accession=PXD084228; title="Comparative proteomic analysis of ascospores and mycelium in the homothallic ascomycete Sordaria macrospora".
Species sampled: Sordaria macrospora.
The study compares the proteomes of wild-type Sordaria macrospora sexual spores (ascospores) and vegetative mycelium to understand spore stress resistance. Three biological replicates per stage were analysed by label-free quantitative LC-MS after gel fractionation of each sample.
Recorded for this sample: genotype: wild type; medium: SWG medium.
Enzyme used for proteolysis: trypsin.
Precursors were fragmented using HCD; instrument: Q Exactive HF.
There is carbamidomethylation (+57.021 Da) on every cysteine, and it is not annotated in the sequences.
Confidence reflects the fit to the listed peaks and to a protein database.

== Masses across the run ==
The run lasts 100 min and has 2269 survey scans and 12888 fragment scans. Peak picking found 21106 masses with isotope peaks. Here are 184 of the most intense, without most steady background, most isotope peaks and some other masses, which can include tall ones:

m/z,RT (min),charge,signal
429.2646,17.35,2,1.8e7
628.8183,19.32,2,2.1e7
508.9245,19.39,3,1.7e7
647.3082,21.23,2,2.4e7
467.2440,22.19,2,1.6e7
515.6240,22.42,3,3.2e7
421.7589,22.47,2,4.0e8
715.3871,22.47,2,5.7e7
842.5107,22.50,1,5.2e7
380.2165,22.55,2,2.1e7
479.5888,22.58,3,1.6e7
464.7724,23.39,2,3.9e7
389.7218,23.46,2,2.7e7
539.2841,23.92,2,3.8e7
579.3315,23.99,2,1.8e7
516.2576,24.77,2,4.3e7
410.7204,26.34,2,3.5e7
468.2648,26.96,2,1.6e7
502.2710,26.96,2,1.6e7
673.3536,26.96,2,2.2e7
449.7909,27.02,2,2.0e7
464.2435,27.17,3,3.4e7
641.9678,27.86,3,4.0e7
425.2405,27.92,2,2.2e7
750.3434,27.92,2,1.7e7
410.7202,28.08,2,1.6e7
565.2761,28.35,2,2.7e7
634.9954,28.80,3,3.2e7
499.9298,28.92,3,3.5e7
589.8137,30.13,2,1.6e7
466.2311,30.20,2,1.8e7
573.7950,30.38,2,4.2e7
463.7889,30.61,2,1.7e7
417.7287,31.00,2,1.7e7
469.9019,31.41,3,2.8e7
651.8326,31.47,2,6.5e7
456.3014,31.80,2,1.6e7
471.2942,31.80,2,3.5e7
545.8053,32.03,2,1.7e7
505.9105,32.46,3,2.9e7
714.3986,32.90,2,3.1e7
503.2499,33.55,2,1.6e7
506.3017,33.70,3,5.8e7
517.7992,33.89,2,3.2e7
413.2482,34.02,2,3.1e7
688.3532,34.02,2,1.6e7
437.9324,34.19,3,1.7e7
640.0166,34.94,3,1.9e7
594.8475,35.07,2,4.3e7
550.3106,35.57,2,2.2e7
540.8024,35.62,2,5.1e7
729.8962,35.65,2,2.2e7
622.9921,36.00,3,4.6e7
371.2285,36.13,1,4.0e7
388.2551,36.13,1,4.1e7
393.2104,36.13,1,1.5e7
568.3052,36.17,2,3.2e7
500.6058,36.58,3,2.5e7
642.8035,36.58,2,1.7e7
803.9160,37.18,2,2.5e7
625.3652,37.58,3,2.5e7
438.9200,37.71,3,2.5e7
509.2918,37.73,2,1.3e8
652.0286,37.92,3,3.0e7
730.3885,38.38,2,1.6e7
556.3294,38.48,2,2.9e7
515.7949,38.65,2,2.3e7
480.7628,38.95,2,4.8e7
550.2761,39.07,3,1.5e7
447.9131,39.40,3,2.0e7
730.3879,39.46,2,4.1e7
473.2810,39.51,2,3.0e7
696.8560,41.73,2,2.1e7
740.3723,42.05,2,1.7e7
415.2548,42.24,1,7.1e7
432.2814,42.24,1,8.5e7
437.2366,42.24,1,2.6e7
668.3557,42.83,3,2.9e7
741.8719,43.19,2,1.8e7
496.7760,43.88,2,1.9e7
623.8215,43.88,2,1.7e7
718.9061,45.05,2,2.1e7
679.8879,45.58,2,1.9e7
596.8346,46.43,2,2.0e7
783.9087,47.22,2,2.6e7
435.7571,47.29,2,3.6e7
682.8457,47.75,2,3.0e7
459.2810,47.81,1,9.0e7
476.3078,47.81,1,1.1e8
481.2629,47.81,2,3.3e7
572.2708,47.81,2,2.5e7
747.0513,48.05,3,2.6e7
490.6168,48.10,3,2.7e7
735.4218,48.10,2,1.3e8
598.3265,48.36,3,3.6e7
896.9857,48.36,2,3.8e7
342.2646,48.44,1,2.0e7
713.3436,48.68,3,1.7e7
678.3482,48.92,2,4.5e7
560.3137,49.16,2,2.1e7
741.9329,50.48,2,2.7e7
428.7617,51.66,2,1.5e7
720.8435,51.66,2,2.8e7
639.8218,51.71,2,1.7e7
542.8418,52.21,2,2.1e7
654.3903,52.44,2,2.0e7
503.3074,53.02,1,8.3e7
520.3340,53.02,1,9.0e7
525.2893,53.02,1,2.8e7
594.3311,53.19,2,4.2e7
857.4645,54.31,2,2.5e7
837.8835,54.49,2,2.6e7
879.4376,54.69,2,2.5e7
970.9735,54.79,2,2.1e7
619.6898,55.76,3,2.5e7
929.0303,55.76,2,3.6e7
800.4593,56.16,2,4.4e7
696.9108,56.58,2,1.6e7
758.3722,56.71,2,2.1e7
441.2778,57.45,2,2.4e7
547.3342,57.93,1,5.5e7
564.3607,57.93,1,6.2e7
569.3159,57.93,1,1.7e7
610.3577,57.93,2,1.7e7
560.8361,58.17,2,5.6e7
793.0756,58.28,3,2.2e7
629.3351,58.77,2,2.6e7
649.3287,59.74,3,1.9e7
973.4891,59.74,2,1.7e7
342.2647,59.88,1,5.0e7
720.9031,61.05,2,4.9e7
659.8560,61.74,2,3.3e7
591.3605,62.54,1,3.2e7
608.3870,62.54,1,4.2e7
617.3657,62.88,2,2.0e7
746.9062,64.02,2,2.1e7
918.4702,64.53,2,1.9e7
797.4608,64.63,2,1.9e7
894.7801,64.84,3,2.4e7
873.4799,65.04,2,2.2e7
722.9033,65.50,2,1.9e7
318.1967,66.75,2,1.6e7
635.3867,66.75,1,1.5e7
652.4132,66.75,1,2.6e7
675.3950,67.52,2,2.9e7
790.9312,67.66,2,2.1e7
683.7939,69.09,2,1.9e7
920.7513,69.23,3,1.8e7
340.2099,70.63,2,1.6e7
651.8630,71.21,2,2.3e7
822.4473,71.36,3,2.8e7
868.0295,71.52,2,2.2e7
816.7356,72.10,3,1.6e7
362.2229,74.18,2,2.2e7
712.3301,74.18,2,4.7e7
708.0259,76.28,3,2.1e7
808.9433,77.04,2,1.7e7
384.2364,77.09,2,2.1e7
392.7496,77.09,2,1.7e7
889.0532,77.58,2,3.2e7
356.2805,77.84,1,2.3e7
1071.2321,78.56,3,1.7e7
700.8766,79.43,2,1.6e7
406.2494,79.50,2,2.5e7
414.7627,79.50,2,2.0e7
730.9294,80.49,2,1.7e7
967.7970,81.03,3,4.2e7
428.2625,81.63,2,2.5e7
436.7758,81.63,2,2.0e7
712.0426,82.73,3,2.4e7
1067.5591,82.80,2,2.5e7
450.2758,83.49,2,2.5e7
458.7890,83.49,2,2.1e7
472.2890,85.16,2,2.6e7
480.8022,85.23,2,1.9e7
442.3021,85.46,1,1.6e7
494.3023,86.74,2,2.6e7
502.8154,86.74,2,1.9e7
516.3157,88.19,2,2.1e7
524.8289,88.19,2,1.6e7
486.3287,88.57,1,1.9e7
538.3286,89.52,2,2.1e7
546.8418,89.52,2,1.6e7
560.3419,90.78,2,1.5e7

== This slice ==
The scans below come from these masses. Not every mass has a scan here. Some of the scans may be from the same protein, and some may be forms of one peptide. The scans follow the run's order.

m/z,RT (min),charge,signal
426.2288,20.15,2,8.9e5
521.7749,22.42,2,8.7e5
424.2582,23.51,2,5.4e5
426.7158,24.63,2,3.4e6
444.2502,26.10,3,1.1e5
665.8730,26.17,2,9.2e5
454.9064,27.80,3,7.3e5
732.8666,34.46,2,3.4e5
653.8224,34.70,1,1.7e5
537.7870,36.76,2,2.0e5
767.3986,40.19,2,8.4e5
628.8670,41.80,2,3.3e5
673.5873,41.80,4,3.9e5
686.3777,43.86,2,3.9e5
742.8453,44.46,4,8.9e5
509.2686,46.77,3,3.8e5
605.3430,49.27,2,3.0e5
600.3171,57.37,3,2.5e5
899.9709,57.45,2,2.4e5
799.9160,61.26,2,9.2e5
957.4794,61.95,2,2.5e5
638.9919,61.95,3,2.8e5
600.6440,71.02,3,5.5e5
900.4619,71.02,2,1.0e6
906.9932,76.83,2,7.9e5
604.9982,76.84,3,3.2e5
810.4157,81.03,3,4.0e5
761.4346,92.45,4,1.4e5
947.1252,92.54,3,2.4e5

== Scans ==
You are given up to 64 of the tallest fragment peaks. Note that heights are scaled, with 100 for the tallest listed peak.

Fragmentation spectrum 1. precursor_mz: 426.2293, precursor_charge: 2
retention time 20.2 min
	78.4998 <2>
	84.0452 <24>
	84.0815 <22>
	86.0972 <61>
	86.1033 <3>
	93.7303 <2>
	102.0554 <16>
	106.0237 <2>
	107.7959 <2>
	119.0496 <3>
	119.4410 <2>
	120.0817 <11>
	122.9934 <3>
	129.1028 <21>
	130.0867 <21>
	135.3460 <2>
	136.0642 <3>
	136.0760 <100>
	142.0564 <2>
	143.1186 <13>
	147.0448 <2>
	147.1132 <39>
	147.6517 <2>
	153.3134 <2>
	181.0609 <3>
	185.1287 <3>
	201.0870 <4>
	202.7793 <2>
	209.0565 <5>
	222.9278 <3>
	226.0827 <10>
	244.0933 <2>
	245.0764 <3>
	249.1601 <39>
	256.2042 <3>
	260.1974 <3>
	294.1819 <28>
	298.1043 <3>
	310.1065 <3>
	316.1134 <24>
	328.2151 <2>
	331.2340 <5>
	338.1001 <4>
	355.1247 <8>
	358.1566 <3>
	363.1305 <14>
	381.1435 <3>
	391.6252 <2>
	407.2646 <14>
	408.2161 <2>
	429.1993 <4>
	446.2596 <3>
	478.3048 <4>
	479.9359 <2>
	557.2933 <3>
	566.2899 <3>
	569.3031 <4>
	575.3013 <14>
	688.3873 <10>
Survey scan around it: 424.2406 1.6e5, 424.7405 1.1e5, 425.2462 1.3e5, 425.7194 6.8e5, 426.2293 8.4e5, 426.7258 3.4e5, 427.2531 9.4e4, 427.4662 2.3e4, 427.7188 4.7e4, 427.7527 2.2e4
Possible peptides:
* YIEDAIK 0.99
Protein: Glutamine synthetase (SMACR_06609, A0A8S8ZPY6)
Marked peaks:
84.0452  imm. E-H2O
84.0815  imm. K-NH3
86.0972  imm. L/I
102.0554  imm. E
129.1028  y1-H2O
130.0867  y1-NH3
136.0760  imm. Y
147.1132  y1
185.1287  internal-AI
245.0764  internal-ED
249.1601  a2
260.1974  y2
298.1043  internal-EDA-H2O
316.1134  internal-EDA
331.2340  y3
429.1993  internal-IEDA
446.2596  y4
557.2933  y5-H2O
575.3013  y5
688.3873  y6

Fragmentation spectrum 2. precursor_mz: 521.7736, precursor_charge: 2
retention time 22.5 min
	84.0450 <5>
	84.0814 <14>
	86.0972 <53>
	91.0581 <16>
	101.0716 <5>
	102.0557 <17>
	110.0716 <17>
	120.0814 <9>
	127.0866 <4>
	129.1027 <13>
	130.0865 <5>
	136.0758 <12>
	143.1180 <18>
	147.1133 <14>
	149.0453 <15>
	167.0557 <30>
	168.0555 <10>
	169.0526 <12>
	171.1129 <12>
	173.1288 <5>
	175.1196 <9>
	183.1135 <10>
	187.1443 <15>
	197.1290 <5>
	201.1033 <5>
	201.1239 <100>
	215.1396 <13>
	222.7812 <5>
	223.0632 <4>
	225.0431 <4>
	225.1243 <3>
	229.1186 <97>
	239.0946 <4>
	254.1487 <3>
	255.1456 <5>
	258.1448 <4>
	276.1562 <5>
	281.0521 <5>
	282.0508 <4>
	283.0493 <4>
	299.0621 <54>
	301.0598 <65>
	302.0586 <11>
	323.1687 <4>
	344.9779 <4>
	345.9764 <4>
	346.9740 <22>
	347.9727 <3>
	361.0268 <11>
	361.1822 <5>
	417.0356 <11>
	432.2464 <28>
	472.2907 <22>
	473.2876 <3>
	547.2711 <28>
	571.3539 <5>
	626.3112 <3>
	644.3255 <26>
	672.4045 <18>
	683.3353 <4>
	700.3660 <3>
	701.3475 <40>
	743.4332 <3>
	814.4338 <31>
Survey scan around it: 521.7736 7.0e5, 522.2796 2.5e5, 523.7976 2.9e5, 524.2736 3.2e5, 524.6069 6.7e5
Possible peptides: none found

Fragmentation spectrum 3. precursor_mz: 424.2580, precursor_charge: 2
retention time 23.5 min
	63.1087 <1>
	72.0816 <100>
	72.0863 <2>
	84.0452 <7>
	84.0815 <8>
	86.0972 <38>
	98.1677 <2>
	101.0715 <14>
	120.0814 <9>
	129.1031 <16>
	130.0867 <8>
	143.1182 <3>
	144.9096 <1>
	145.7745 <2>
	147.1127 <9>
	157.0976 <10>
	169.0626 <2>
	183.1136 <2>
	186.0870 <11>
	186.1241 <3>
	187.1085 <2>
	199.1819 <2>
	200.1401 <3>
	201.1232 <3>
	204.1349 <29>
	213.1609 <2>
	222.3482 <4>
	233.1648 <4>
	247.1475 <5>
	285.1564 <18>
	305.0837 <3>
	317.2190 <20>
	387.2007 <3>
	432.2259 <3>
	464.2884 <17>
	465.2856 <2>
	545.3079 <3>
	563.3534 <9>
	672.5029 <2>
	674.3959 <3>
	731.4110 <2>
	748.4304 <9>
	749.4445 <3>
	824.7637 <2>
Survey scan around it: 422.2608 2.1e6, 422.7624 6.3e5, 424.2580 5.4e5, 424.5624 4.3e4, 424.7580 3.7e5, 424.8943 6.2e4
Possible peptides:
* VGQVFLGK 0.99
Protein: Ribokinase (SMACR_01807, A0A8S9A899)
Marked peaks:
72.0816  imm. V
84.0452  imm. Q-NH3
84.0815  imm. K-NH3
86.0972  imm. L/I
101.0715  imm. Q
120.0814  imm. F
129.1031  a2
130.0867  y1-NH3
147.1127  y1
157.0976  b2
186.0870  internal-GQ
186.1241  y2-H2O
187.1085  y2-NH3
204.1349  y2
285.1564  b3
317.2190  y3
432.2259  internal-GQVF
464.2884  y4
563.3534  y5
731.4110  y7-NH3
748.4304  y7

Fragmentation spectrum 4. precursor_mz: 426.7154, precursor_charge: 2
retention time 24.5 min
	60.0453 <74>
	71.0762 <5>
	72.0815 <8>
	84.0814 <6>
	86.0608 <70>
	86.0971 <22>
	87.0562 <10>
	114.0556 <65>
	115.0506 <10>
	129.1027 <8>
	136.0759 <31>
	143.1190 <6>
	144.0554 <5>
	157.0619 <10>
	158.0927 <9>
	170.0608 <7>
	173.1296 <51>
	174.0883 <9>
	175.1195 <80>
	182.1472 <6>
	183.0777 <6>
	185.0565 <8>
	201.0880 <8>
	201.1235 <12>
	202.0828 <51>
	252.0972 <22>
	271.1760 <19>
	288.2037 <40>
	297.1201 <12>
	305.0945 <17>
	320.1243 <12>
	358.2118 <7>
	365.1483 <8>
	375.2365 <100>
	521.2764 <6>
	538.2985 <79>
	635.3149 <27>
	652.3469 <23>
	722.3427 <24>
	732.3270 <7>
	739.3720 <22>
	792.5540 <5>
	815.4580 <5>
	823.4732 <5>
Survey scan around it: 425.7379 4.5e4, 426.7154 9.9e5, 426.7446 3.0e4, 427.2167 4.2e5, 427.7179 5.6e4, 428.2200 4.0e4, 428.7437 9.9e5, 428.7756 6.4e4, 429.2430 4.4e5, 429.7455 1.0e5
Possible peptides:
* (ac)-ASYSNLR 0.95
Protein: Isp4 protein (SMACR_00142, A0A8S8ZK89)
Marked peaks:
60.0453  imm. S
86.0608  a1
86.0971  imm. L/I
87.0562  imm. N
114.0556  b1
136.0759  imm. Y
158.0927  y1-NH3
174.0883  internal-SN-CO
175.1195  y1
183.0777  b2-H2O
201.0880  b2
202.0828  internal-SN
271.1760  y2-NH3
288.2037  y2
365.1483  internal-YSN
635.3149  y5-NH3
652.3469  y5
722.3427  y6-NH3
739.3720  y6

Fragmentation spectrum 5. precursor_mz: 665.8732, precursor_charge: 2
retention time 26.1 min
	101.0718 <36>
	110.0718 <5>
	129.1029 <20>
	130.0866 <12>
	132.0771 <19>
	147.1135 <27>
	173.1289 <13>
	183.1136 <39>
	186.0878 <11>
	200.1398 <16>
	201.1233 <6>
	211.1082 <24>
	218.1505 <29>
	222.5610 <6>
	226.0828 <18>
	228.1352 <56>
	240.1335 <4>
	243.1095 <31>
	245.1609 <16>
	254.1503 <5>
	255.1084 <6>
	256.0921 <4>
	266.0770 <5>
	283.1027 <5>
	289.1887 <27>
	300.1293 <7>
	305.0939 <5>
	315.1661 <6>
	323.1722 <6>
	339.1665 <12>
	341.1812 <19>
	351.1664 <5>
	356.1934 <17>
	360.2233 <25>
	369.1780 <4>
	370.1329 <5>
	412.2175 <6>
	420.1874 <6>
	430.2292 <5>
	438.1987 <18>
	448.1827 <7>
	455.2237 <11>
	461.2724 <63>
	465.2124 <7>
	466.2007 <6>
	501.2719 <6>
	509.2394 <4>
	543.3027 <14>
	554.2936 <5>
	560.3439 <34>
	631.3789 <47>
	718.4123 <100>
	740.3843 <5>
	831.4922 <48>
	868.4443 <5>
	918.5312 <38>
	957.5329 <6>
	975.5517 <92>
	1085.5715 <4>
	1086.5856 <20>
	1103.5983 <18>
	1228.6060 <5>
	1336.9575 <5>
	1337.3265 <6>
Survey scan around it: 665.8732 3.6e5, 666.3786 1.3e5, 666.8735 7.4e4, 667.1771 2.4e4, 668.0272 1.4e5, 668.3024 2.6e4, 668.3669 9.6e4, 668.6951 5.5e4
Possible peptides:
* LNQGSLSAVTAAAK 0.99
Protein: Probable electron transfer flavoprotein subunit alpha (SMACR_01843, A0A8S9A3W1)
Marked peaks:
101.0718  imm. Q
129.1029  y1-H2O
130.0866  y1-NH3
147.1135  y1
186.0878  internal-QG
200.1398  a2
201.1233  y2-NH3
211.1082  b2-NH3
218.1505  y2
228.1352  b2
243.1095  internal-NQ
289.1887  y3
300.1293  internal-NQG
315.1661  internal-TAAA
339.1665  b3-NH3
356.1934  b3
360.2233  y4
461.2724  y5
543.3027  y12-H2O^2
560.3439  y6
631.3789  y7
718.4123  y8
831.4922  y9
918.5312  y10
957.5329  y11-H2O
975.5517  y11
1086.5856  y12-NH3
1103.5983  y12

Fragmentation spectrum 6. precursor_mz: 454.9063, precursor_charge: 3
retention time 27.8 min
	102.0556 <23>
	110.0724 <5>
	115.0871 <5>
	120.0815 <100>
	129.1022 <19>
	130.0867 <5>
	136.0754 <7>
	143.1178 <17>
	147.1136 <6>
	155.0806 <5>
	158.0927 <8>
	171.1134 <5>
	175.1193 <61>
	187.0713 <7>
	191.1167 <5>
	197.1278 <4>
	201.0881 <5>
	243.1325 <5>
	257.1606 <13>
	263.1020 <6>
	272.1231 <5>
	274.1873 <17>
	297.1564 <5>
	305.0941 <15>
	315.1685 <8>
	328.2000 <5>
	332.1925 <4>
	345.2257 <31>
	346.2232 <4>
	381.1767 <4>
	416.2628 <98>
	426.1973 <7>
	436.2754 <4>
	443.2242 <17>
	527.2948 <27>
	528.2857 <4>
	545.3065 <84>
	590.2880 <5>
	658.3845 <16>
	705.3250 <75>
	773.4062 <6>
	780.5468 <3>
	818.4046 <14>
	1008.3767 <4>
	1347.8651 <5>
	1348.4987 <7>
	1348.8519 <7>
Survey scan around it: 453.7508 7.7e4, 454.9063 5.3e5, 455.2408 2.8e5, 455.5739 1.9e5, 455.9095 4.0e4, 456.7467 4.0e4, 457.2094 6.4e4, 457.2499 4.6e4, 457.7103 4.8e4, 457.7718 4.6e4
Possible peptides:
* KGEQFDIEAAVR 0.99
Protein: Ribokinase (SMACR_01807, A0A8S9A899)
Marked peaks:
102.0556  imm. E
120.0815  imm. F
143.1178  internal-AV-CO
158.0927  y1-NH3
171.1134  internal-AV
175.1193  y1
187.0713  internal-GE
201.0881  internal-EA
243.1325  internal-IE
257.1606  y2-NH3
263.1020  internal-FD
272.1231  internal-EAA
274.1873  y2
297.1564  b3-H2O
315.1685  b3
328.2000  y3-NH3
345.2257  y3
416.2628  y4
426.1973  b4-NH3
443.2242  b4
527.2948  y5-H2O
528.2857  y5-NH3
545.3065  y5
590.2880  b5
658.3845  y6
705.3250  b6
773.4062  y7
818.4046  b7

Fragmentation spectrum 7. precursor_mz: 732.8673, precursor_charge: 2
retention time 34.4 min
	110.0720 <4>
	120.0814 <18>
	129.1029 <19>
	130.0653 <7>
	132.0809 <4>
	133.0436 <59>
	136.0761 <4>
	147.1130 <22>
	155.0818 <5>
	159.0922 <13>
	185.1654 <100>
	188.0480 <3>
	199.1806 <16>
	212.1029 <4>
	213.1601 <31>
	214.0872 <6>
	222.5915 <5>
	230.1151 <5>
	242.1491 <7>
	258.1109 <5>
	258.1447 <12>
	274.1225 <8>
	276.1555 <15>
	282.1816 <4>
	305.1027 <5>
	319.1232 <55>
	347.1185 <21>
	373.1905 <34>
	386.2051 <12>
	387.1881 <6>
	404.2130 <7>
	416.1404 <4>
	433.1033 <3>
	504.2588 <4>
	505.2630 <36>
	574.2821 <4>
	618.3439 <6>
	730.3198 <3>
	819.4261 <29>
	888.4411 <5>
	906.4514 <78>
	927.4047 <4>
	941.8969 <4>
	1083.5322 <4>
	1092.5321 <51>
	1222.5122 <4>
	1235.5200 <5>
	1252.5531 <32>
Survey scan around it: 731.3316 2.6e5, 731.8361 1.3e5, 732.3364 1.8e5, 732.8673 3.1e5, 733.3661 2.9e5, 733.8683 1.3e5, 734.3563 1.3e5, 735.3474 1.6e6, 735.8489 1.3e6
Possible peptides:
* VICWSSNLTQEK 0.99
Protein: D-3-phosphoglycerate dehydrogenase (SMACR_01573, A0A8S9A2F5)
Marked peaks:
129.1029  y1-H2O
133.0436  imm. C(cam)
147.1130  y1
159.0922  imm. W
185.1654  a2
212.1029  internal-TQ-H2O
213.1601  b2
230.1151  internal-TQ
258.1109  internal-QE
258.1447  y2-H2O
274.1225  internal-IC
276.1555  y2
319.1232  internal-CW-CO
347.1185  internal-CW
373.1905  b3
386.2051  y3-H2O
387.1881  y3-NH3
404.2130  y3
505.2630  y4
618.3439  y5
819.4261  y7
888.4411  y8-H2O
906.4514  y8
1092.5321  y9
1252.5531  y10

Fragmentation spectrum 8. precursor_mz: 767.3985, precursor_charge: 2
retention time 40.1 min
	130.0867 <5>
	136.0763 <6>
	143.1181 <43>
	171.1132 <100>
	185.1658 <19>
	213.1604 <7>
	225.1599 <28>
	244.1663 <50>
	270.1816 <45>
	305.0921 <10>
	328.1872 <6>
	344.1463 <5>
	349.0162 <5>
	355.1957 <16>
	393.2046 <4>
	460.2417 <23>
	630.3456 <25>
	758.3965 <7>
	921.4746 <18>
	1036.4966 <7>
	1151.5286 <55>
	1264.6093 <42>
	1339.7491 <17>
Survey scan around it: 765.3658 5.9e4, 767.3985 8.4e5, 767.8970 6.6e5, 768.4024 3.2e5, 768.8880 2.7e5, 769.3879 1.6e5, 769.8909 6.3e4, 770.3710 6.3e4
Possible peptides:
* VAVLDDYQGISEPK 0.99
Protein: D-3-phosphoglycerate dehydrogenase (SMACR_01573, A0A8S9A2F5)
Marked peaks:
130.0867  y1-NH3
136.0763  imm. Y
143.1181  a2
171.1132  b2
185.1658  internal-VL-CO
213.1604  internal-VL
244.1663  y2
270.1816  b3
328.1872  internal-VLD
344.1463  internal-LDD
355.1957  y3-H2O
460.2417  y4
630.3456  y6
921.4746  y8
1036.4966  y9
1151.5286  y10
1264.6093  y11

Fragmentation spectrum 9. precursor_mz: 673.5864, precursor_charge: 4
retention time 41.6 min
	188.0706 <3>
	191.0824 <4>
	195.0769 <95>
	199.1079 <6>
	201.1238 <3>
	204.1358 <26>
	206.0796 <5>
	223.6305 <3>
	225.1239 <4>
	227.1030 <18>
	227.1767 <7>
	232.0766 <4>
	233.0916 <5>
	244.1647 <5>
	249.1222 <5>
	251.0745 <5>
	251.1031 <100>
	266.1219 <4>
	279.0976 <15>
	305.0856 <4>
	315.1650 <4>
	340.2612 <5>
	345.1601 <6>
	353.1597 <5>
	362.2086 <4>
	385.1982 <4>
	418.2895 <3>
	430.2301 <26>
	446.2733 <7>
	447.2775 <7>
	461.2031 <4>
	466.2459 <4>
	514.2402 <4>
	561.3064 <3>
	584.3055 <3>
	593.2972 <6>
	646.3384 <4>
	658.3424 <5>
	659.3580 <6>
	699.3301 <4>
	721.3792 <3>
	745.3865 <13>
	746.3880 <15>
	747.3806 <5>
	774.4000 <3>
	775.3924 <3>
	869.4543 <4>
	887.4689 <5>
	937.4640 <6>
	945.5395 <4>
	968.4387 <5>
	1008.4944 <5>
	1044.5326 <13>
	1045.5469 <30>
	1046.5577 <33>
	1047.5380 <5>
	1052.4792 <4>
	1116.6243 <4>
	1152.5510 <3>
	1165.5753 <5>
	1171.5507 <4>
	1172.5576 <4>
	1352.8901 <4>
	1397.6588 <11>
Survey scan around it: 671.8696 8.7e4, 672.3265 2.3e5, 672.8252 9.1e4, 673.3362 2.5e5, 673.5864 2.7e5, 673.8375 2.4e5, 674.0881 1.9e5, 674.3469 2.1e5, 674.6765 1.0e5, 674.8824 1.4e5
Possible peptides: not identified

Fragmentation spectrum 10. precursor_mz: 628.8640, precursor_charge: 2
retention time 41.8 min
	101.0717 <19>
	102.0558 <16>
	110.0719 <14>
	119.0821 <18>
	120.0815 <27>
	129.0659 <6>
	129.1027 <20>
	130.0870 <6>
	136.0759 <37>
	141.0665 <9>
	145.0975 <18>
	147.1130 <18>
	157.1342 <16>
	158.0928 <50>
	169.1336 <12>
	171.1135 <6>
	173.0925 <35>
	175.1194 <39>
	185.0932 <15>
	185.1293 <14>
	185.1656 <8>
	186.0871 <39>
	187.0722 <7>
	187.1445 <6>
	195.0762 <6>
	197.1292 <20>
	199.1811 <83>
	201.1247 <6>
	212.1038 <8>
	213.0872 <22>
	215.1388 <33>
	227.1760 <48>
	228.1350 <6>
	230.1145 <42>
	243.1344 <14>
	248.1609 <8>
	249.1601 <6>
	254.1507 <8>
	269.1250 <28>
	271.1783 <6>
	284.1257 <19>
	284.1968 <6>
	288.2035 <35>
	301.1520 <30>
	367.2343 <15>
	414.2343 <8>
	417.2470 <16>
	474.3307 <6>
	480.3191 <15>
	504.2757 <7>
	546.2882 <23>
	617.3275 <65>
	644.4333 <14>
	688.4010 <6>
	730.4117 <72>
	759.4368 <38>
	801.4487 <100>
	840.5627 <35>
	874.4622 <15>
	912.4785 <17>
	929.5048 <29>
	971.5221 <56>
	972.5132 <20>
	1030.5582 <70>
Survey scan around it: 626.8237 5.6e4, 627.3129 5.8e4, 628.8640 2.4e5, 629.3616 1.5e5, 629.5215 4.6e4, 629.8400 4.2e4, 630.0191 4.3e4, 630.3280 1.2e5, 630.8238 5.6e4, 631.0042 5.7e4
Possible peptides:
* ILTQAIAEEIR 0.99
Protein: TLDc domain-containing protein (SMACR_03491, A0A8S8ZKI1)
Marked peaks:
101.0717  imm. Q
102.0558  imm. E
157.1342  internal-AI-CO
158.0928  y1-NH3
175.1194  y1
185.1293  internal-AI
187.1445  internal-LT-CO
197.1292  internal-LT-H2O
199.1811  a2
212.1038  internal-TQ-H2O
215.1388  internal-LT
227.1760  b2
230.1145  internal-TQ
243.1344  internal-EI
271.1783  y2-NH3
288.2035  y2
301.1520  internal-TQA
414.2343  internal-LTQA
417.2470  y3
546.2882  y4
617.3275  y5
730.4117  y6
801.4487  y7
912.4785  y8-NH3
929.5048  y8
1030.5582  y9
Looks chimeric with: TAIPDAAIESIR (2+), giving b2 173.0925, y4 504.2757, y6 688.4010, y7 759.4368, y8 874.4622, y9 971.5221

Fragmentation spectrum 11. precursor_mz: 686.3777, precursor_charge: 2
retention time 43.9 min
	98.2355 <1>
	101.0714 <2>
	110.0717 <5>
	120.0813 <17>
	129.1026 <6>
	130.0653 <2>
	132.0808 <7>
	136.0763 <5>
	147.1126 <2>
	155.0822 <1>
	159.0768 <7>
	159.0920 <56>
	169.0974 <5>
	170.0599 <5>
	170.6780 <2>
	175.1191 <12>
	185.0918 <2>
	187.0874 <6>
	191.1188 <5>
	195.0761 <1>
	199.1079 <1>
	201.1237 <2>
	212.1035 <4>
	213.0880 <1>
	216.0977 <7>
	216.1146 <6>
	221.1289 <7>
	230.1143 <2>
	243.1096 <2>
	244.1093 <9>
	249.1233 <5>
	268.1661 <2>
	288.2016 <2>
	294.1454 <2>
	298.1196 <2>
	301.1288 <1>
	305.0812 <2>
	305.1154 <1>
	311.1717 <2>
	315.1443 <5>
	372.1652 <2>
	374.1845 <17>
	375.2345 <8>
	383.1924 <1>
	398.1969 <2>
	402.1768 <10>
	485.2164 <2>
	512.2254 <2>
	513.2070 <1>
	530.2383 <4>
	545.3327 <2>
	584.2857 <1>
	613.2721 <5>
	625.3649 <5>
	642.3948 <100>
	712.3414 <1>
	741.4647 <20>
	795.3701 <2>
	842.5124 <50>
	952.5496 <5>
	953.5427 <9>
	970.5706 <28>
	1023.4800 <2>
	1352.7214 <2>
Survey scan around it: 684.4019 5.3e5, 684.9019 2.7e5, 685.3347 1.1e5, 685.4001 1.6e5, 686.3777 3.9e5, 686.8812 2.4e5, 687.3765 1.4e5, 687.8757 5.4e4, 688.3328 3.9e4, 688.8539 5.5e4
Possible peptides:
* TGGWQTVPAVSLR 0.99
Protein: D-3-phosphoglycerate dehydrogenase (SMACR_01573, A0A8S9A2F5)
Marked peaks:
101.0714  imm. Q
159.0768  b2
159.0920  imm. W
169.0974  internal-PA
175.1191  y1
201.1237  internal-TV
212.1035  internal-QT-H2O
216.0977  b3
216.1146  internal-GW-CO
230.1143  internal-QT
244.1093  internal-GW
268.1661  internal-VPA
288.2016  y2
301.1288  internal-GGW
315.1443  internal-WQ
372.1652  internal-GWQ
374.1845  a4
375.2345  y3
402.1768  b4
512.2254  b5-H2O
513.2070  b5-NH3
530.2383  b5
545.3327  y5
613.2721  b6-H2O
625.3649  y6-NH3
642.3948  y6
712.3414  b7-H2O
741.4647  y7
842.5124  y8
952.5496  y9-H2O
953.5427  y9-NH3
970.5706  y9

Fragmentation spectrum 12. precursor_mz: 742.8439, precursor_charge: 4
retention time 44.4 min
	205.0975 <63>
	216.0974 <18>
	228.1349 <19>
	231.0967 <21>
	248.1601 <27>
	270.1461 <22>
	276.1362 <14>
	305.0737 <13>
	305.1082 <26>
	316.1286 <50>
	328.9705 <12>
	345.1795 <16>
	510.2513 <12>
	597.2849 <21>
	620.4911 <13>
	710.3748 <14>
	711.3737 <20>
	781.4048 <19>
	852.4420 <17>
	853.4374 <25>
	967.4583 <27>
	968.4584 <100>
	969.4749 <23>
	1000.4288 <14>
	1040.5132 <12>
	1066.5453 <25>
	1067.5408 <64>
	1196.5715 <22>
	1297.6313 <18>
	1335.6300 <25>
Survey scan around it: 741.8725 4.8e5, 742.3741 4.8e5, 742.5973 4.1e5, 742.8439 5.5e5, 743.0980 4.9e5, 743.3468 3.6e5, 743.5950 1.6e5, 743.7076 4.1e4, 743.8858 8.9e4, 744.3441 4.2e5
Possible peptides: no confident match
Several fragments fit a peptide of similar m/z: VSTEVDAALSFDTK (2+), giving y2 248.1601, y5 597.2849, y6 710.3748, y7 781.4048, y8 852.4420, y10 1066.5453

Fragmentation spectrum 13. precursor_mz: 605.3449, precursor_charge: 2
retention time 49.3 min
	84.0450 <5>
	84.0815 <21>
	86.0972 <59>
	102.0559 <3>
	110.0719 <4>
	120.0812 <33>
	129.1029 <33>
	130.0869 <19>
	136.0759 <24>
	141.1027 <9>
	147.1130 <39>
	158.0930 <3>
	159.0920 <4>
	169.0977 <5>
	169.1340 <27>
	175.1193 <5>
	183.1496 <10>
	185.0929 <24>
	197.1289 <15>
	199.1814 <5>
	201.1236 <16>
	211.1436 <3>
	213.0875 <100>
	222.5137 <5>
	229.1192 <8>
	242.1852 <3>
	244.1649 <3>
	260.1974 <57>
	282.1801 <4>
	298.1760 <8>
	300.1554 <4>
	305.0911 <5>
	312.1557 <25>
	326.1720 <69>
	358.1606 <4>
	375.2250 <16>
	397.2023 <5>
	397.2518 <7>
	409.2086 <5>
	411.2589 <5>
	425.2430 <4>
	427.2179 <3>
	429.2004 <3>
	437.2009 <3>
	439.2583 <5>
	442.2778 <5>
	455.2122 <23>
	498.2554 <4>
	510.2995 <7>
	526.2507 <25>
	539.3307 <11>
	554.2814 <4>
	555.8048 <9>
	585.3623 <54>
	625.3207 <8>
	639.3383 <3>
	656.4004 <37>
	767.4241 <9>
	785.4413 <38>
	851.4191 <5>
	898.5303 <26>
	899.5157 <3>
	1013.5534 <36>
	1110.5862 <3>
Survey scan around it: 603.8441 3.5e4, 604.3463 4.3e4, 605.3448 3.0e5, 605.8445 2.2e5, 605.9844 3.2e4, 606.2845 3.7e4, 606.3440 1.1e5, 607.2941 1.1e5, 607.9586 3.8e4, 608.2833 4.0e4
Possible peptides:
* VPDIEAPLDIK 0.99
Protein: Aminoglycoside phosphotransferase domain-containing protein (SMACR_00446, A0A8S8ZSL1)
Marked peaks:
84.0450  imm. E-H2O
84.0815  imm. K-NH3
86.0972  imm. L/I
102.0559  imm. E
129.1029  y1-H2O
130.0869  y1-NH3
141.1027  internal-AP-CO
147.1130  y1
169.0977  internal-AP
169.1340  a2
183.1496  internal-PL-CO
185.0929  internal-PD-CO
197.1289  b2
201.1236  internal-DI-CO
211.1436  internal-PL
213.0875  internal-PD
229.1192  internal-DI
242.1852  y2-H2O
260.1974  y2
282.1801  internal-APL
312.1557  b3
326.1720  internal-PDI
358.1606  internal-DIE
375.2250  y3
425.2430  b4
429.2004  internal-DIEA
439.2583  internal-PLDI
455.2122  internal-PDIE
526.2507  internal-PDIEA
554.2814  b5
555.8048  y10^2
585.3623  y5
625.3207  b6
656.4004  y6
767.4241  y7-H2O
785.4413  y7
898.5303  y8
1013.5534  y9

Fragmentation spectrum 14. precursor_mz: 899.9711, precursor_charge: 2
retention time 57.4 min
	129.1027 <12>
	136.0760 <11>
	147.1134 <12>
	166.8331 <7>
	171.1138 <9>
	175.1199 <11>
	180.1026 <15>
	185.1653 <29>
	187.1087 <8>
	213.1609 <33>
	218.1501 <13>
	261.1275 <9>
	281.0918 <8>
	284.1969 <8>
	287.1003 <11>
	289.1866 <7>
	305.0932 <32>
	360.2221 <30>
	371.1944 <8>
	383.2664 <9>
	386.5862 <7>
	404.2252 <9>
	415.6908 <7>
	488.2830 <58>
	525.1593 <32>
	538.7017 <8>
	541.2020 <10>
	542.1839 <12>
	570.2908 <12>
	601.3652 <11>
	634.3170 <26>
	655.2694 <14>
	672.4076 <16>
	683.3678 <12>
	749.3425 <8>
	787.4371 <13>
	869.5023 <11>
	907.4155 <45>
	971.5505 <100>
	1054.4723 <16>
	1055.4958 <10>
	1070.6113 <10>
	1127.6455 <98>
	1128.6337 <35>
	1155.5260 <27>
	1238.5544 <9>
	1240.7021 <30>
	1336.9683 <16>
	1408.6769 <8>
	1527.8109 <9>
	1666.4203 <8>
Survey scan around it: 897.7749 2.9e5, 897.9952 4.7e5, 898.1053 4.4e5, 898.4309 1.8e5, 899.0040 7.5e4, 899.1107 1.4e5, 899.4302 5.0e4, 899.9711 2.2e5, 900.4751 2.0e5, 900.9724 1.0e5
Possible peptides:
* NGTDGNLGVAIDAIGAAAAK 0.99
Protein: Phospho-2-dehydro-3-deoxyheptonate aldolase (SMACR_03269, A0A8S9A1B4)
Marked peaks:
129.1027  y1-H2O
147.1134  y1
171.1138  internal-LG
218.1501  y2
284.1969  internal-VAI
287.1003  internal-DGN
289.1866  y3
360.2221  y4
371.1944  internal-AIDA
488.2830  y6
541.2020  b6-H2O
542.1839  b6-NH3
601.3652  y7
655.2694  b7-NH3
672.4076  y8
787.4371  y9
971.5505  y11
1070.6113  y12
1127.6455  y13
1240.7021  y14

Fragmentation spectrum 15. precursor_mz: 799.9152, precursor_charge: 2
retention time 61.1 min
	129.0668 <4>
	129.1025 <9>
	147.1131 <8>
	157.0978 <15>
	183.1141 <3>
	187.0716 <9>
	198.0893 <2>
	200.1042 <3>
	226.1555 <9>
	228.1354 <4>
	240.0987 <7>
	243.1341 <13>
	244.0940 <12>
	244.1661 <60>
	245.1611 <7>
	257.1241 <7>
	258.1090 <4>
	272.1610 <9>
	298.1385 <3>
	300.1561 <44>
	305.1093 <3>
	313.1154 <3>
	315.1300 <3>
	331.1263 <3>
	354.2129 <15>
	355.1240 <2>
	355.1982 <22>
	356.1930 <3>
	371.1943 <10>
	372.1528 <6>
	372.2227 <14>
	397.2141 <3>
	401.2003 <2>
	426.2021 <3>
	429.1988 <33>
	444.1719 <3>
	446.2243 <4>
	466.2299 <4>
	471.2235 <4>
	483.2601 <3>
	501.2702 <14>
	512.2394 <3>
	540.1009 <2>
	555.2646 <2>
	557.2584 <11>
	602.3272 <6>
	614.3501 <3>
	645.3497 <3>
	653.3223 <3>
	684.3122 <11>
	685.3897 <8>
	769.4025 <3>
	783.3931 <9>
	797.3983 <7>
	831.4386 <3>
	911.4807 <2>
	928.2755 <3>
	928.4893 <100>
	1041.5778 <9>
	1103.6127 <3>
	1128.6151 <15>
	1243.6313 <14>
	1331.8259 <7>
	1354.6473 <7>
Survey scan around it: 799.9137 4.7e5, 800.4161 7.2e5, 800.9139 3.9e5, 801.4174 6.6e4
Possible peptides:
* VGAQDSIPWRDELL 0.99
Protein: Ribokinase (SMACR_01807, A0A8S9A899)
Marked peaks:
129.1025  a2
157.0978  b2
228.1354  b3
257.1241  internal-GAQ
313.1154  internal-QDS-H2O
315.1300  internal-AQD
331.1263  internal-QDS
356.1930  b4
372.1528  internal-GAQD
471.2235  b5
645.3497  y5
653.3223  b7-H2O
684.3122  internal-PWRDE
797.3983  internal-PWRDEL
831.4386  y6
928.4893  y7
1041.5778  y8
1128.6151  y9
1243.6313  y10
1354.6473  b12

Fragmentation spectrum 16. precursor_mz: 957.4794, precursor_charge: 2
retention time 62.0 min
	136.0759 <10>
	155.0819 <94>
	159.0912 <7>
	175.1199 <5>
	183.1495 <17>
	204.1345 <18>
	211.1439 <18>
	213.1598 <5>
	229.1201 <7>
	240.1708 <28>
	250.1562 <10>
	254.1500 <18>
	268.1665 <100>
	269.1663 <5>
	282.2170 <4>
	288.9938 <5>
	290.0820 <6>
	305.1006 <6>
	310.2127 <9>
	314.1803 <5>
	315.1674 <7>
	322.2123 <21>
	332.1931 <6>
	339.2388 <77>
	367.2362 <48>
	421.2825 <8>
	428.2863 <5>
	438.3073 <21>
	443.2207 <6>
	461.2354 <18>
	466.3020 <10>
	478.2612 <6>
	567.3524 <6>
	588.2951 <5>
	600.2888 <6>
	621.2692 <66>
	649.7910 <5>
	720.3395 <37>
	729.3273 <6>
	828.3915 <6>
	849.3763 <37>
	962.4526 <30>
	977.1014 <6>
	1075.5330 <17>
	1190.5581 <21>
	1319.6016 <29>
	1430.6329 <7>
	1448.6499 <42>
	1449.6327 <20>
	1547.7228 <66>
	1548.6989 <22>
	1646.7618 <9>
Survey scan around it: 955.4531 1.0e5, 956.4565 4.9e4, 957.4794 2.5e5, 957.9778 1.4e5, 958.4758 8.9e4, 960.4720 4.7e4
Possible peptides:
* GPLVVEEDLLEVCEQGK 0.99
Protein: D-3-phosphoglycerate dehydrogenase (SMACR_01573, A0A8S9A2F5)
Marked peaks:
155.0819  b2
183.1495  internal-PL-CO
204.1345  y2
211.1439  internal-PL
213.1598  internal-LV
229.1201  internal-VE
240.1708  a3
250.1562  b3-H2O
268.1665  b3
290.0820  internal-CE
310.2127  internal-PLV
314.1803  y3-H2O
315.1674  y3-NH3
332.1931  y3
339.2388  a4
367.2362  b4
438.3073  a5
443.2207  y4-H2O
461.2354  y4
466.3020  b5
621.2692  y5
720.3395  y6
849.3763  y7
962.4526  y8
1075.5330  y9
1190.5581  y10
1319.6016  y11
1430.6329  y12-H2O
1448.6499  y12
1547.7228  y13
1646.7618  y14

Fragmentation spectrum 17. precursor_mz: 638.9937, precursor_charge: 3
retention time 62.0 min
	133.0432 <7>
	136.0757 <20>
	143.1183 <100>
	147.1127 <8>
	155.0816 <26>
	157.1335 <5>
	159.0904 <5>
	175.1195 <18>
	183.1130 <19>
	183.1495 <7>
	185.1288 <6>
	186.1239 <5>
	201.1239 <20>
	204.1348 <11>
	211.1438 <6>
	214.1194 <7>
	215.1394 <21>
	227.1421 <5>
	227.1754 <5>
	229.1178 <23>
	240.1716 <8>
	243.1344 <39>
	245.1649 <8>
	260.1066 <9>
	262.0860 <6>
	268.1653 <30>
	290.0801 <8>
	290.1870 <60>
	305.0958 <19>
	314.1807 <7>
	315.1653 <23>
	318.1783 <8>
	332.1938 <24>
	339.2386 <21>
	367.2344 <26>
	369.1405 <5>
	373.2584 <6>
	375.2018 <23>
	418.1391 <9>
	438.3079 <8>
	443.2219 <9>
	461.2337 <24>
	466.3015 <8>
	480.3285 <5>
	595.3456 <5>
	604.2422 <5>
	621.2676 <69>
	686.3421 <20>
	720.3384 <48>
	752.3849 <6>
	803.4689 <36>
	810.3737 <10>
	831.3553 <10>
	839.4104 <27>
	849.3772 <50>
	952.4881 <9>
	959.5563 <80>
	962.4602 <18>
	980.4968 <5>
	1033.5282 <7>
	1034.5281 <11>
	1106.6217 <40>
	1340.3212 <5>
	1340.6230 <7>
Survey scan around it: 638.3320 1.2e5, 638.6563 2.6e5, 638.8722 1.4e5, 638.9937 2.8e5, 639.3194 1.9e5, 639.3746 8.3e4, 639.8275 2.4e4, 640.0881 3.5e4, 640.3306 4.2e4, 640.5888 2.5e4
Possible peptides:
* GPLVVEEDLLEVCEQGK via the M+1 peak 0.99
Protein: D-3-phosphoglycerate dehydrogenase (SMACR_01573, A0A8S9A2F5)
Marked peaks:
133.0432  imm. C(cam)
147.1127  y1
155.0816  b2
186.1239  y2-H2O
204.1348  y2
240.1716  a3
268.1653  b3
314.1807  y3-H2O
315.1653  y3-NH3
332.1938  y3
339.2386  a4
367.2344  b4
418.1391  internal-CEQ
438.3079  a5
443.2219  y4-H2O
461.2337  y4
466.3015  b5
595.3456  b6
604.2422  y5-NH3
621.2676  y5
720.3384  y6
831.3553  y7-H2O
839.4104  b8
849.3772  y7
952.4881  b9
962.4602  y8

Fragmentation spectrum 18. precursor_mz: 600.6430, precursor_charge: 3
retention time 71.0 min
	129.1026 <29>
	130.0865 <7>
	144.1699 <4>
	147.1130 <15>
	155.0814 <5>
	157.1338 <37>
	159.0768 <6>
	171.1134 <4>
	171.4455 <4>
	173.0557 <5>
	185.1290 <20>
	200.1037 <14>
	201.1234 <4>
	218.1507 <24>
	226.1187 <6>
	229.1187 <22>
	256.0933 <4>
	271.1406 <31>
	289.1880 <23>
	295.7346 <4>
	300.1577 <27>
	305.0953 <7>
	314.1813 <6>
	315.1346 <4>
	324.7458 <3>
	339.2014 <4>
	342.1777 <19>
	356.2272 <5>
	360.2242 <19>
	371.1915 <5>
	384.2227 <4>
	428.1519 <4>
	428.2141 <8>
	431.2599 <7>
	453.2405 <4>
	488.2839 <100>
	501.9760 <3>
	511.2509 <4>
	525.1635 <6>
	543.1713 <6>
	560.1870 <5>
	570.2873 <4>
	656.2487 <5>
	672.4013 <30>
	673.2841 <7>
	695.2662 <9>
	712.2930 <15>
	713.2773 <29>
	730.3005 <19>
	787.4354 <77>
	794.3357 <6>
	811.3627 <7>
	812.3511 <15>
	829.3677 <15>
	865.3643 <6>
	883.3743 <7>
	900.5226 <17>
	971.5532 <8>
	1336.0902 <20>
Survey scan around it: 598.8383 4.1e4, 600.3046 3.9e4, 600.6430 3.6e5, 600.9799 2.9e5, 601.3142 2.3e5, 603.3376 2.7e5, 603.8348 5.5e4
Relative to scan 14, this peptide measures about 0.98 Da heavier. The peaks in common include scan 14's y1, y2, y3, y4, y6, y8, y9 and y11.
Possible peptides:
* N(deam)GTDGNLGVAIDAIGAAAAK 0.95
Protein: Phospho-2-dehydro-3-deoxyheptonate aldolase (SMACR_03269, A0A8S9A1B4)
Marked peaks:
129.1026  y1-H2O
130.0865  y1-NH3
147.1130  y1
157.1338  internal-AI-CO
159.0768  internal-GT
171.1134  internal-LG
173.0557  b2
185.1290  internal-AI
200.1037  internal-GAA
201.1234  y2-NH3
218.1507  y2
229.1187  internal-ID
256.0933  b3-H2O
271.1406  internal-GAAA
289.1880  y3
300.1577  internal-AID
342.1777  internal-GNLG
360.2242  y4
371.1915  internal-AIDA
384.2227  internal-NLGV
431.2599  y5
488.2839  y6
543.1713  b6-NH3
560.1870  b6
656.2487  b7-NH3
672.4013  y8
673.2841  b7
712.2930  b8-H2O
713.2773  b8-NH3
730.3005  b8
787.4354  y9
811.3627  b9-H2O
812.3511  b9-NH3
829.3677  b9
883.3743  b10-NH3
900.5226  y10
971.5532  y11

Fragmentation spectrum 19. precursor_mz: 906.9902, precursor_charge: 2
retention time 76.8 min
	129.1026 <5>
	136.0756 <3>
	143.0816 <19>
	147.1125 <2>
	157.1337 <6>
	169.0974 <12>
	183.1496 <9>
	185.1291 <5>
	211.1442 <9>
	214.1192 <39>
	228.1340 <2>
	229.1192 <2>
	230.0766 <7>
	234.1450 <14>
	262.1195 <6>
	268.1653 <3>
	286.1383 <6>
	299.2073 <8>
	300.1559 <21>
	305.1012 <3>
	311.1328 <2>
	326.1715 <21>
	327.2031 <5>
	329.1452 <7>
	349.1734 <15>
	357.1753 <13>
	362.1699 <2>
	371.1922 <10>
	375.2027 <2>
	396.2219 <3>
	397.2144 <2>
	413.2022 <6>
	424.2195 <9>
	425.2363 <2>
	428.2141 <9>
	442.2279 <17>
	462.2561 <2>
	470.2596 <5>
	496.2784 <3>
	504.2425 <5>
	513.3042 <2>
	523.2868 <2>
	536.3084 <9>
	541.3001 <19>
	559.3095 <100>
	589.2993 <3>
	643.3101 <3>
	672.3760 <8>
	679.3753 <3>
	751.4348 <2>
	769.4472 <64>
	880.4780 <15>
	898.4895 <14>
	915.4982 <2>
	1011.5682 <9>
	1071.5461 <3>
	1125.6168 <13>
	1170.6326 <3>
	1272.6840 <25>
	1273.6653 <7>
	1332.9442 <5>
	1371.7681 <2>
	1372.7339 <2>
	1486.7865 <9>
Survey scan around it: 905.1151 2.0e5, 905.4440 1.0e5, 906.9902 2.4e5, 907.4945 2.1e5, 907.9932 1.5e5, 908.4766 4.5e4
Possible peptides:
* AAALDVFNLEPLPLDSK 0.99
Protein: D-3-phosphoglycerate dehydrogenase (SMACR_01573, A0A8S9A2F5)
Marked peaks:
129.1026  y1-H2O
143.0816  b2
147.1125  y1
157.1337  internal-AL-CO
183.1496  internal-PL-CO
185.1291  internal-AL
211.1442  internal-PL
214.1192  b3
228.1340  internal-NL
229.1192  internal-LD
234.1450  y2
262.1195  internal-FN
299.2073  a4
300.1559  internal-ALD
326.1715  internal-PLD
327.2031  b4
349.1734  y3
357.1753  internal-NLE
362.1699  internal-DVF
371.1922  internal-AALD
375.2027  internal-FNL
413.2022  internal-PLDS
424.2195  b5-H2O
442.2279  b5
462.2561  y4
504.2425  internal-FNLE
513.3042  a6
523.2868  b6-H2O
536.3084  internal-PLPLD
541.3001  b6
559.3095  y5
751.4348  y7-H2O
769.4472  y7
880.4780  y8-H2O
898.4895  y8
915.4982  b9
1011.5682  y9
1125.6168  y10
1272.6840  y11
1486.7865  y13

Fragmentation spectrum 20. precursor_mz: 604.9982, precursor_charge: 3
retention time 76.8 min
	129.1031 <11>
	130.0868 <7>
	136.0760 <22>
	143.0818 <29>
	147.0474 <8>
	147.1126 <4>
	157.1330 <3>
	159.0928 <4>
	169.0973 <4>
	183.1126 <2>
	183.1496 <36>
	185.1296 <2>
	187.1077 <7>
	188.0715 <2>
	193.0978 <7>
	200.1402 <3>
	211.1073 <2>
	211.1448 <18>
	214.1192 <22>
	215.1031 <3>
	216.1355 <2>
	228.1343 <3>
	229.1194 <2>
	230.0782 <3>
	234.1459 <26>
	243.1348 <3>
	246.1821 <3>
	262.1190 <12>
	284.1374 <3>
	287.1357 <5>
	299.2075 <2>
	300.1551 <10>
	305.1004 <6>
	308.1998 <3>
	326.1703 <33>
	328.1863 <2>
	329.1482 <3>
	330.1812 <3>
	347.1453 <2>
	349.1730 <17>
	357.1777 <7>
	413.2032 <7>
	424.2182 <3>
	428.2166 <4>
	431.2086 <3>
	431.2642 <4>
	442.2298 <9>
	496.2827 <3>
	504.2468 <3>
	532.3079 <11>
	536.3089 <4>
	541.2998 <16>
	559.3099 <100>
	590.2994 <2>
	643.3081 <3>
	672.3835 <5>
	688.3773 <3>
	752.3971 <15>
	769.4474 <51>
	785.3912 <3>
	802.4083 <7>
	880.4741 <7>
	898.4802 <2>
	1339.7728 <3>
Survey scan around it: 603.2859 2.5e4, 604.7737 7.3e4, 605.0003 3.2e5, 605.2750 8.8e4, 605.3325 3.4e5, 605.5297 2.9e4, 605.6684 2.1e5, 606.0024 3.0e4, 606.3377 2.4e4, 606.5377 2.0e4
The same neutral mass as scan 19, at another charge and at about the same time. Recurring here: that scan's b5, b6, y1, y2, y3, y5, y7 and y8.
Possible peptides:
* AAALDVFNLEPLPLDSK 0.99
Protein: D-3-phosphoglycerate dehydrogenase (SMACR_01573, A0A8S9A2F5)
Marked peaks:
129.1031  y1-H2O
130.0868  y1-NH3
143.0818  b2
147.1126  y1
157.1330  internal-AL-CO
183.1496  internal-PL-CO
185.1296  internal-AL
187.1077  internal-DV-CO
200.1402  internal-NL-CO
211.1448  internal-PL
214.1192  b3
215.1031  internal-DV
216.1355  y2-H2O
228.1343  internal-NL
229.1194  internal-LD
234.1459  y2
243.1348  internal-LE
262.1190  internal-FN
300.1551  internal-ALD
308.1998  internal-PLP
326.1703  internal-PLD
328.1863  y6-NH3^2
349.1730  y3
357.1777  internal-NLE
413.2032  internal-PLDS
424.2182  b5-H2O
442.2298  b5
504.2468  internal-FNLE
536.3089  internal-PLPLD
541.2998  b6
559.3099  y5
688.3773  b7
769.4474  y7
785.3912  b8-NH3
802.4083  b8
880.4741  y8-H2O
898.4802  y8

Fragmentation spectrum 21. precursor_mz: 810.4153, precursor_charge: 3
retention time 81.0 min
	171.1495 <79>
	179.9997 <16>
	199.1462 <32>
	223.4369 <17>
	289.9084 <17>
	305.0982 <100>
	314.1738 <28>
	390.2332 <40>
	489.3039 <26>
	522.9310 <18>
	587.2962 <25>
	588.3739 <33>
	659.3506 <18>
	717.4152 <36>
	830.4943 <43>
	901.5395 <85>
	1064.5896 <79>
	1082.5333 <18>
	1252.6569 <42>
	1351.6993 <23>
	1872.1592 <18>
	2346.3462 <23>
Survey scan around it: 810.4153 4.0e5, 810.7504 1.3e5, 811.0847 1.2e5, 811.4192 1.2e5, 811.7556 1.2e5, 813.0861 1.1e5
Possible peptides:
* VVDTTAAGDTFVGMYALEVVTAAK 0.90
Protein: Ribokinase (SMACR_01807, A0A8S9A899)
Marked peaks:
171.1495  a2
199.1462  b2
314.1738  b3
390.2332  y4
489.3039  y5
587.2962  b6
588.3739  y6
717.4152  y7
830.4943  y8
901.5395  y9
1064.5896  y10
1252.6569  y12

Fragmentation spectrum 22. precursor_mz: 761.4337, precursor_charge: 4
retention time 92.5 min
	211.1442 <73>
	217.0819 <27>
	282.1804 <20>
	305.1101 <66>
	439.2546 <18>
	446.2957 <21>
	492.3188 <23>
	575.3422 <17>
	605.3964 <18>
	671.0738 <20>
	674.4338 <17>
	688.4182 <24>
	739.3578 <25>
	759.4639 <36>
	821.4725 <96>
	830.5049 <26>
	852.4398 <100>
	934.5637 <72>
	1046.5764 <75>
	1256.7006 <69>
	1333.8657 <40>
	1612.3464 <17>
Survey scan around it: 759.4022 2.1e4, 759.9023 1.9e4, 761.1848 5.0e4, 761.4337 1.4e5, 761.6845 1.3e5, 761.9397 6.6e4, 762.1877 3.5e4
Possible peptides:
* VEGQDPLIPPALLISEIPITDAALETVVK via the M+1 peak 0.90
Protein: Phospho-2-dehydro-3-deoxyheptonate aldolase (SMACR_03269, A0A8S9A1B4)
Marked peaks:
211.1442  internal-PL
217.0819  internal-SE
282.1804  internal-PAL
439.2546  internal-DPLI
446.2957  y4
492.3188  internal-PPALL
575.3422  y5
605.3964  internal-PPALLI
688.4182  y6
739.3578  b7
759.4639  y7
830.5049  y8
852.4398  b8
1046.5764  y10
1256.7006  y12

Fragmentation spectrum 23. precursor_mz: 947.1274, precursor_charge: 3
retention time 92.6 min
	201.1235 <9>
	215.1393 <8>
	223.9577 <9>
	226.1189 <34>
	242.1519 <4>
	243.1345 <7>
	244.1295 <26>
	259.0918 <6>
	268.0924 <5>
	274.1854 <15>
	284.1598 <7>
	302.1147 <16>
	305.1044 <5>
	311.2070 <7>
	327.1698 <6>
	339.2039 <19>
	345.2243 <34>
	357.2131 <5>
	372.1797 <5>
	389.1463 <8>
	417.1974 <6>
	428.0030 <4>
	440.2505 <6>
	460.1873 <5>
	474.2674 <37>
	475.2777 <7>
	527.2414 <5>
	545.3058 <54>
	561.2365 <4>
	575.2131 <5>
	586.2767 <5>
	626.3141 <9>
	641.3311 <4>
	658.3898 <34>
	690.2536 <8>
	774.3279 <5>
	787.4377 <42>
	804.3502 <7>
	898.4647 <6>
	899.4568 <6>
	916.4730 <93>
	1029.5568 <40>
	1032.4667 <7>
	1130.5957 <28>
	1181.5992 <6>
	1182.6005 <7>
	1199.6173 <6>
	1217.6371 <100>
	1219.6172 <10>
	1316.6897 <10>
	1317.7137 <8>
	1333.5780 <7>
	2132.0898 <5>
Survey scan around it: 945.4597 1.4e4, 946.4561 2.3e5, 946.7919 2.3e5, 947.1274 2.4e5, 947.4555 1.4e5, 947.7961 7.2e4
Possible peptides:
* GVSITDACIDWDSTVSTLEELAEAVR via the M+2 peak 0.99
Protein: Phospho-2-dehydro-3-deoxyheptonate aldolase (SMACR_03269, A0A8S9A1B4)
Marked peaks:
201.1235  internal-SI
215.1393  internal-IT
226.1189  b3-H2O
243.1345  internal-LE
244.1295  b3
259.0918  internal-EE
274.1854  y2
302.1147  internal-DW
339.2039  b4-H2O
345.2243  y3
357.2131  b4
389.1463  internal-CID
417.1974  internal-SITD
440.2505  b5-H2O
460.1873  internal-DACI
474.2674  y4
545.3058  y5
626.3141  b7-H2O
658.3898  y6
787.4377  y7
804.3502  b8
898.4647  y8-H2O
899.4568  y8-NH3
916.4730  y8
1029.5568  y9
1032.4667  b10
1130.5957  y10
1199.6173  y11-H2O
1217.6371  y11
1316.6897  y12
1333.5780  b12

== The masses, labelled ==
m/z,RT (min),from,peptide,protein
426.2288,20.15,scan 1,YIEDAIK,Glutamine synthetase (A0A8S8ZPY6)
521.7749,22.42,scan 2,unknown,-
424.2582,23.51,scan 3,VGQVFLGK,Ribokinase (A0A8S9A899)
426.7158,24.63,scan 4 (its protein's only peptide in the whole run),(ac)-ASYSNLR,Isp4 protein (A0A8S8ZK89) (rests on one peptide)
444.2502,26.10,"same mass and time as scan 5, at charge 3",LNQGSLSAVTAAAK,Probable electron transfer flavoprotein subunit alpha (A0A8S9A3W1)
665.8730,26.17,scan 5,LNQGSLSAVTAAAK,Probable electron transfer flavoprotein subunit alpha (A0A8S9A3W1)
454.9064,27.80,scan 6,KGEQFDIEAAVR,Ribokinase (A0A8S9A899)
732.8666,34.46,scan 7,VICWSSNLTQEK,D-3-phosphoglycerate dehydrogenase (A0A8S9A2F5)
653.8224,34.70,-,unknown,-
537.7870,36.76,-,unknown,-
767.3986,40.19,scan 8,VAVLDDYQGISEPK,D-3-phosphoglycerate dehydrogenase (A0A8S9A2F5)
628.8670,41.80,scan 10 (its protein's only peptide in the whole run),ILTQAIAEEIR,TLDc domain-containing protein (A0A8S8ZKI1) (rests on one peptide)
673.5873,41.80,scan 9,unknown,-
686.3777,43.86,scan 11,TGGWQTVPAVSLR,D-3-phosphoglycerate dehydrogenase (A0A8S9A2F5)
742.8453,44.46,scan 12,unknown,-
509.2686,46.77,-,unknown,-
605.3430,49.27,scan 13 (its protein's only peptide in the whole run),VPDIEAPLDIK,Aminoglycoside phosphotransferase domain-containing protein (A0A8S8ZSL1) (rests on one peptide)
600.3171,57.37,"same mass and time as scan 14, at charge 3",NGTDGNLGVAIDAIGAAAAK,Phospho-2-dehydro-3-deoxyheptonate aldolase (A0A8S9A1B4)
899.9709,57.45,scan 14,NGTDGNLGVAIDAIGAAAAK,Phospho-2-dehydro-3-deoxyheptonate aldolase (A0A8S9A1B4)
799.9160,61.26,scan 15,VGAQDSIPWRDELL,Ribokinase (A0A8S9A899)
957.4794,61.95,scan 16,GPLVVEEDLLEVCEQGK,D-3-phosphoglycerate dehydrogenase (A0A8S9A2F5)
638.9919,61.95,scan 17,GPLVVEEDLLEVCEQGK via the M+1 peak,D-3-phosphoglycerate dehydrogenase (A0A8S9A2F5)
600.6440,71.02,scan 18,N(deam)GTDGNLGVAIDAIGAAAAK,Phospho-2-dehydro-3-deoxyheptonate aldolase (A0A8S9A1B4)
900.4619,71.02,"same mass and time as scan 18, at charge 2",N(deam)GTDGNLGVAIDAIGAAAAK,Phospho-2-dehydro-3-deoxyheptonate aldolase (A0A8S9A1B4)
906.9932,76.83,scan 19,AAALDVFNLEPLPLDSK,D-3-phosphoglycerate dehydrogenase (A0A8S9A2F5)
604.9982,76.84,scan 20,AAALDVFNLEPLPLDSK,D-3-phosphoglycerate dehydrogenase (A0A8S9A2F5)
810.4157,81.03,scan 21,VVDTTAAGDTFVGMYALEVVTAAK,Ribokinase (A0A8S9A899)
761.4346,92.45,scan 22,VEGQDPLIPPALLISEIPITDAALETVVK via the M+1 peak,Phospho-2-dehydro-3-deoxyheptonate aldolase (A0A8S9A1B4)
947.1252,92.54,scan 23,GVSITDACIDWDSTVSTLEELAEAVR via the M+2 peak,Phospho-2-dehydro-3-deoxyheptonate aldolase (A0A8S9A1B4)

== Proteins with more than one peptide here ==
- Scans 3, 6, 15 and 21: 4 peptides of Ribokinase (SMACR_01807, A0A8S9A899). These scans cover residues 230-237, 274-309 and 322-335 of its 335 residues.
- Scans 7, 8, 11, 16, 17, 19 and 20: 5 peptides of D-3-phosphoglycerate dehydrogenase (SMACR_01573, A0A8S9A2F5). These scans cover residues 29-42, 172-184, 212-223, 294-310 and 313-329 of its 382 residues.
- Scans 14, 18, 22 and 23: 3 peptides of Phospho-2-dehydro-3-deoxyheptonate aldolase (SMACR_03269, A0A8S9A1B4). These scans cover residues 16-44, 193-212 and 330-355 of its 379 residues.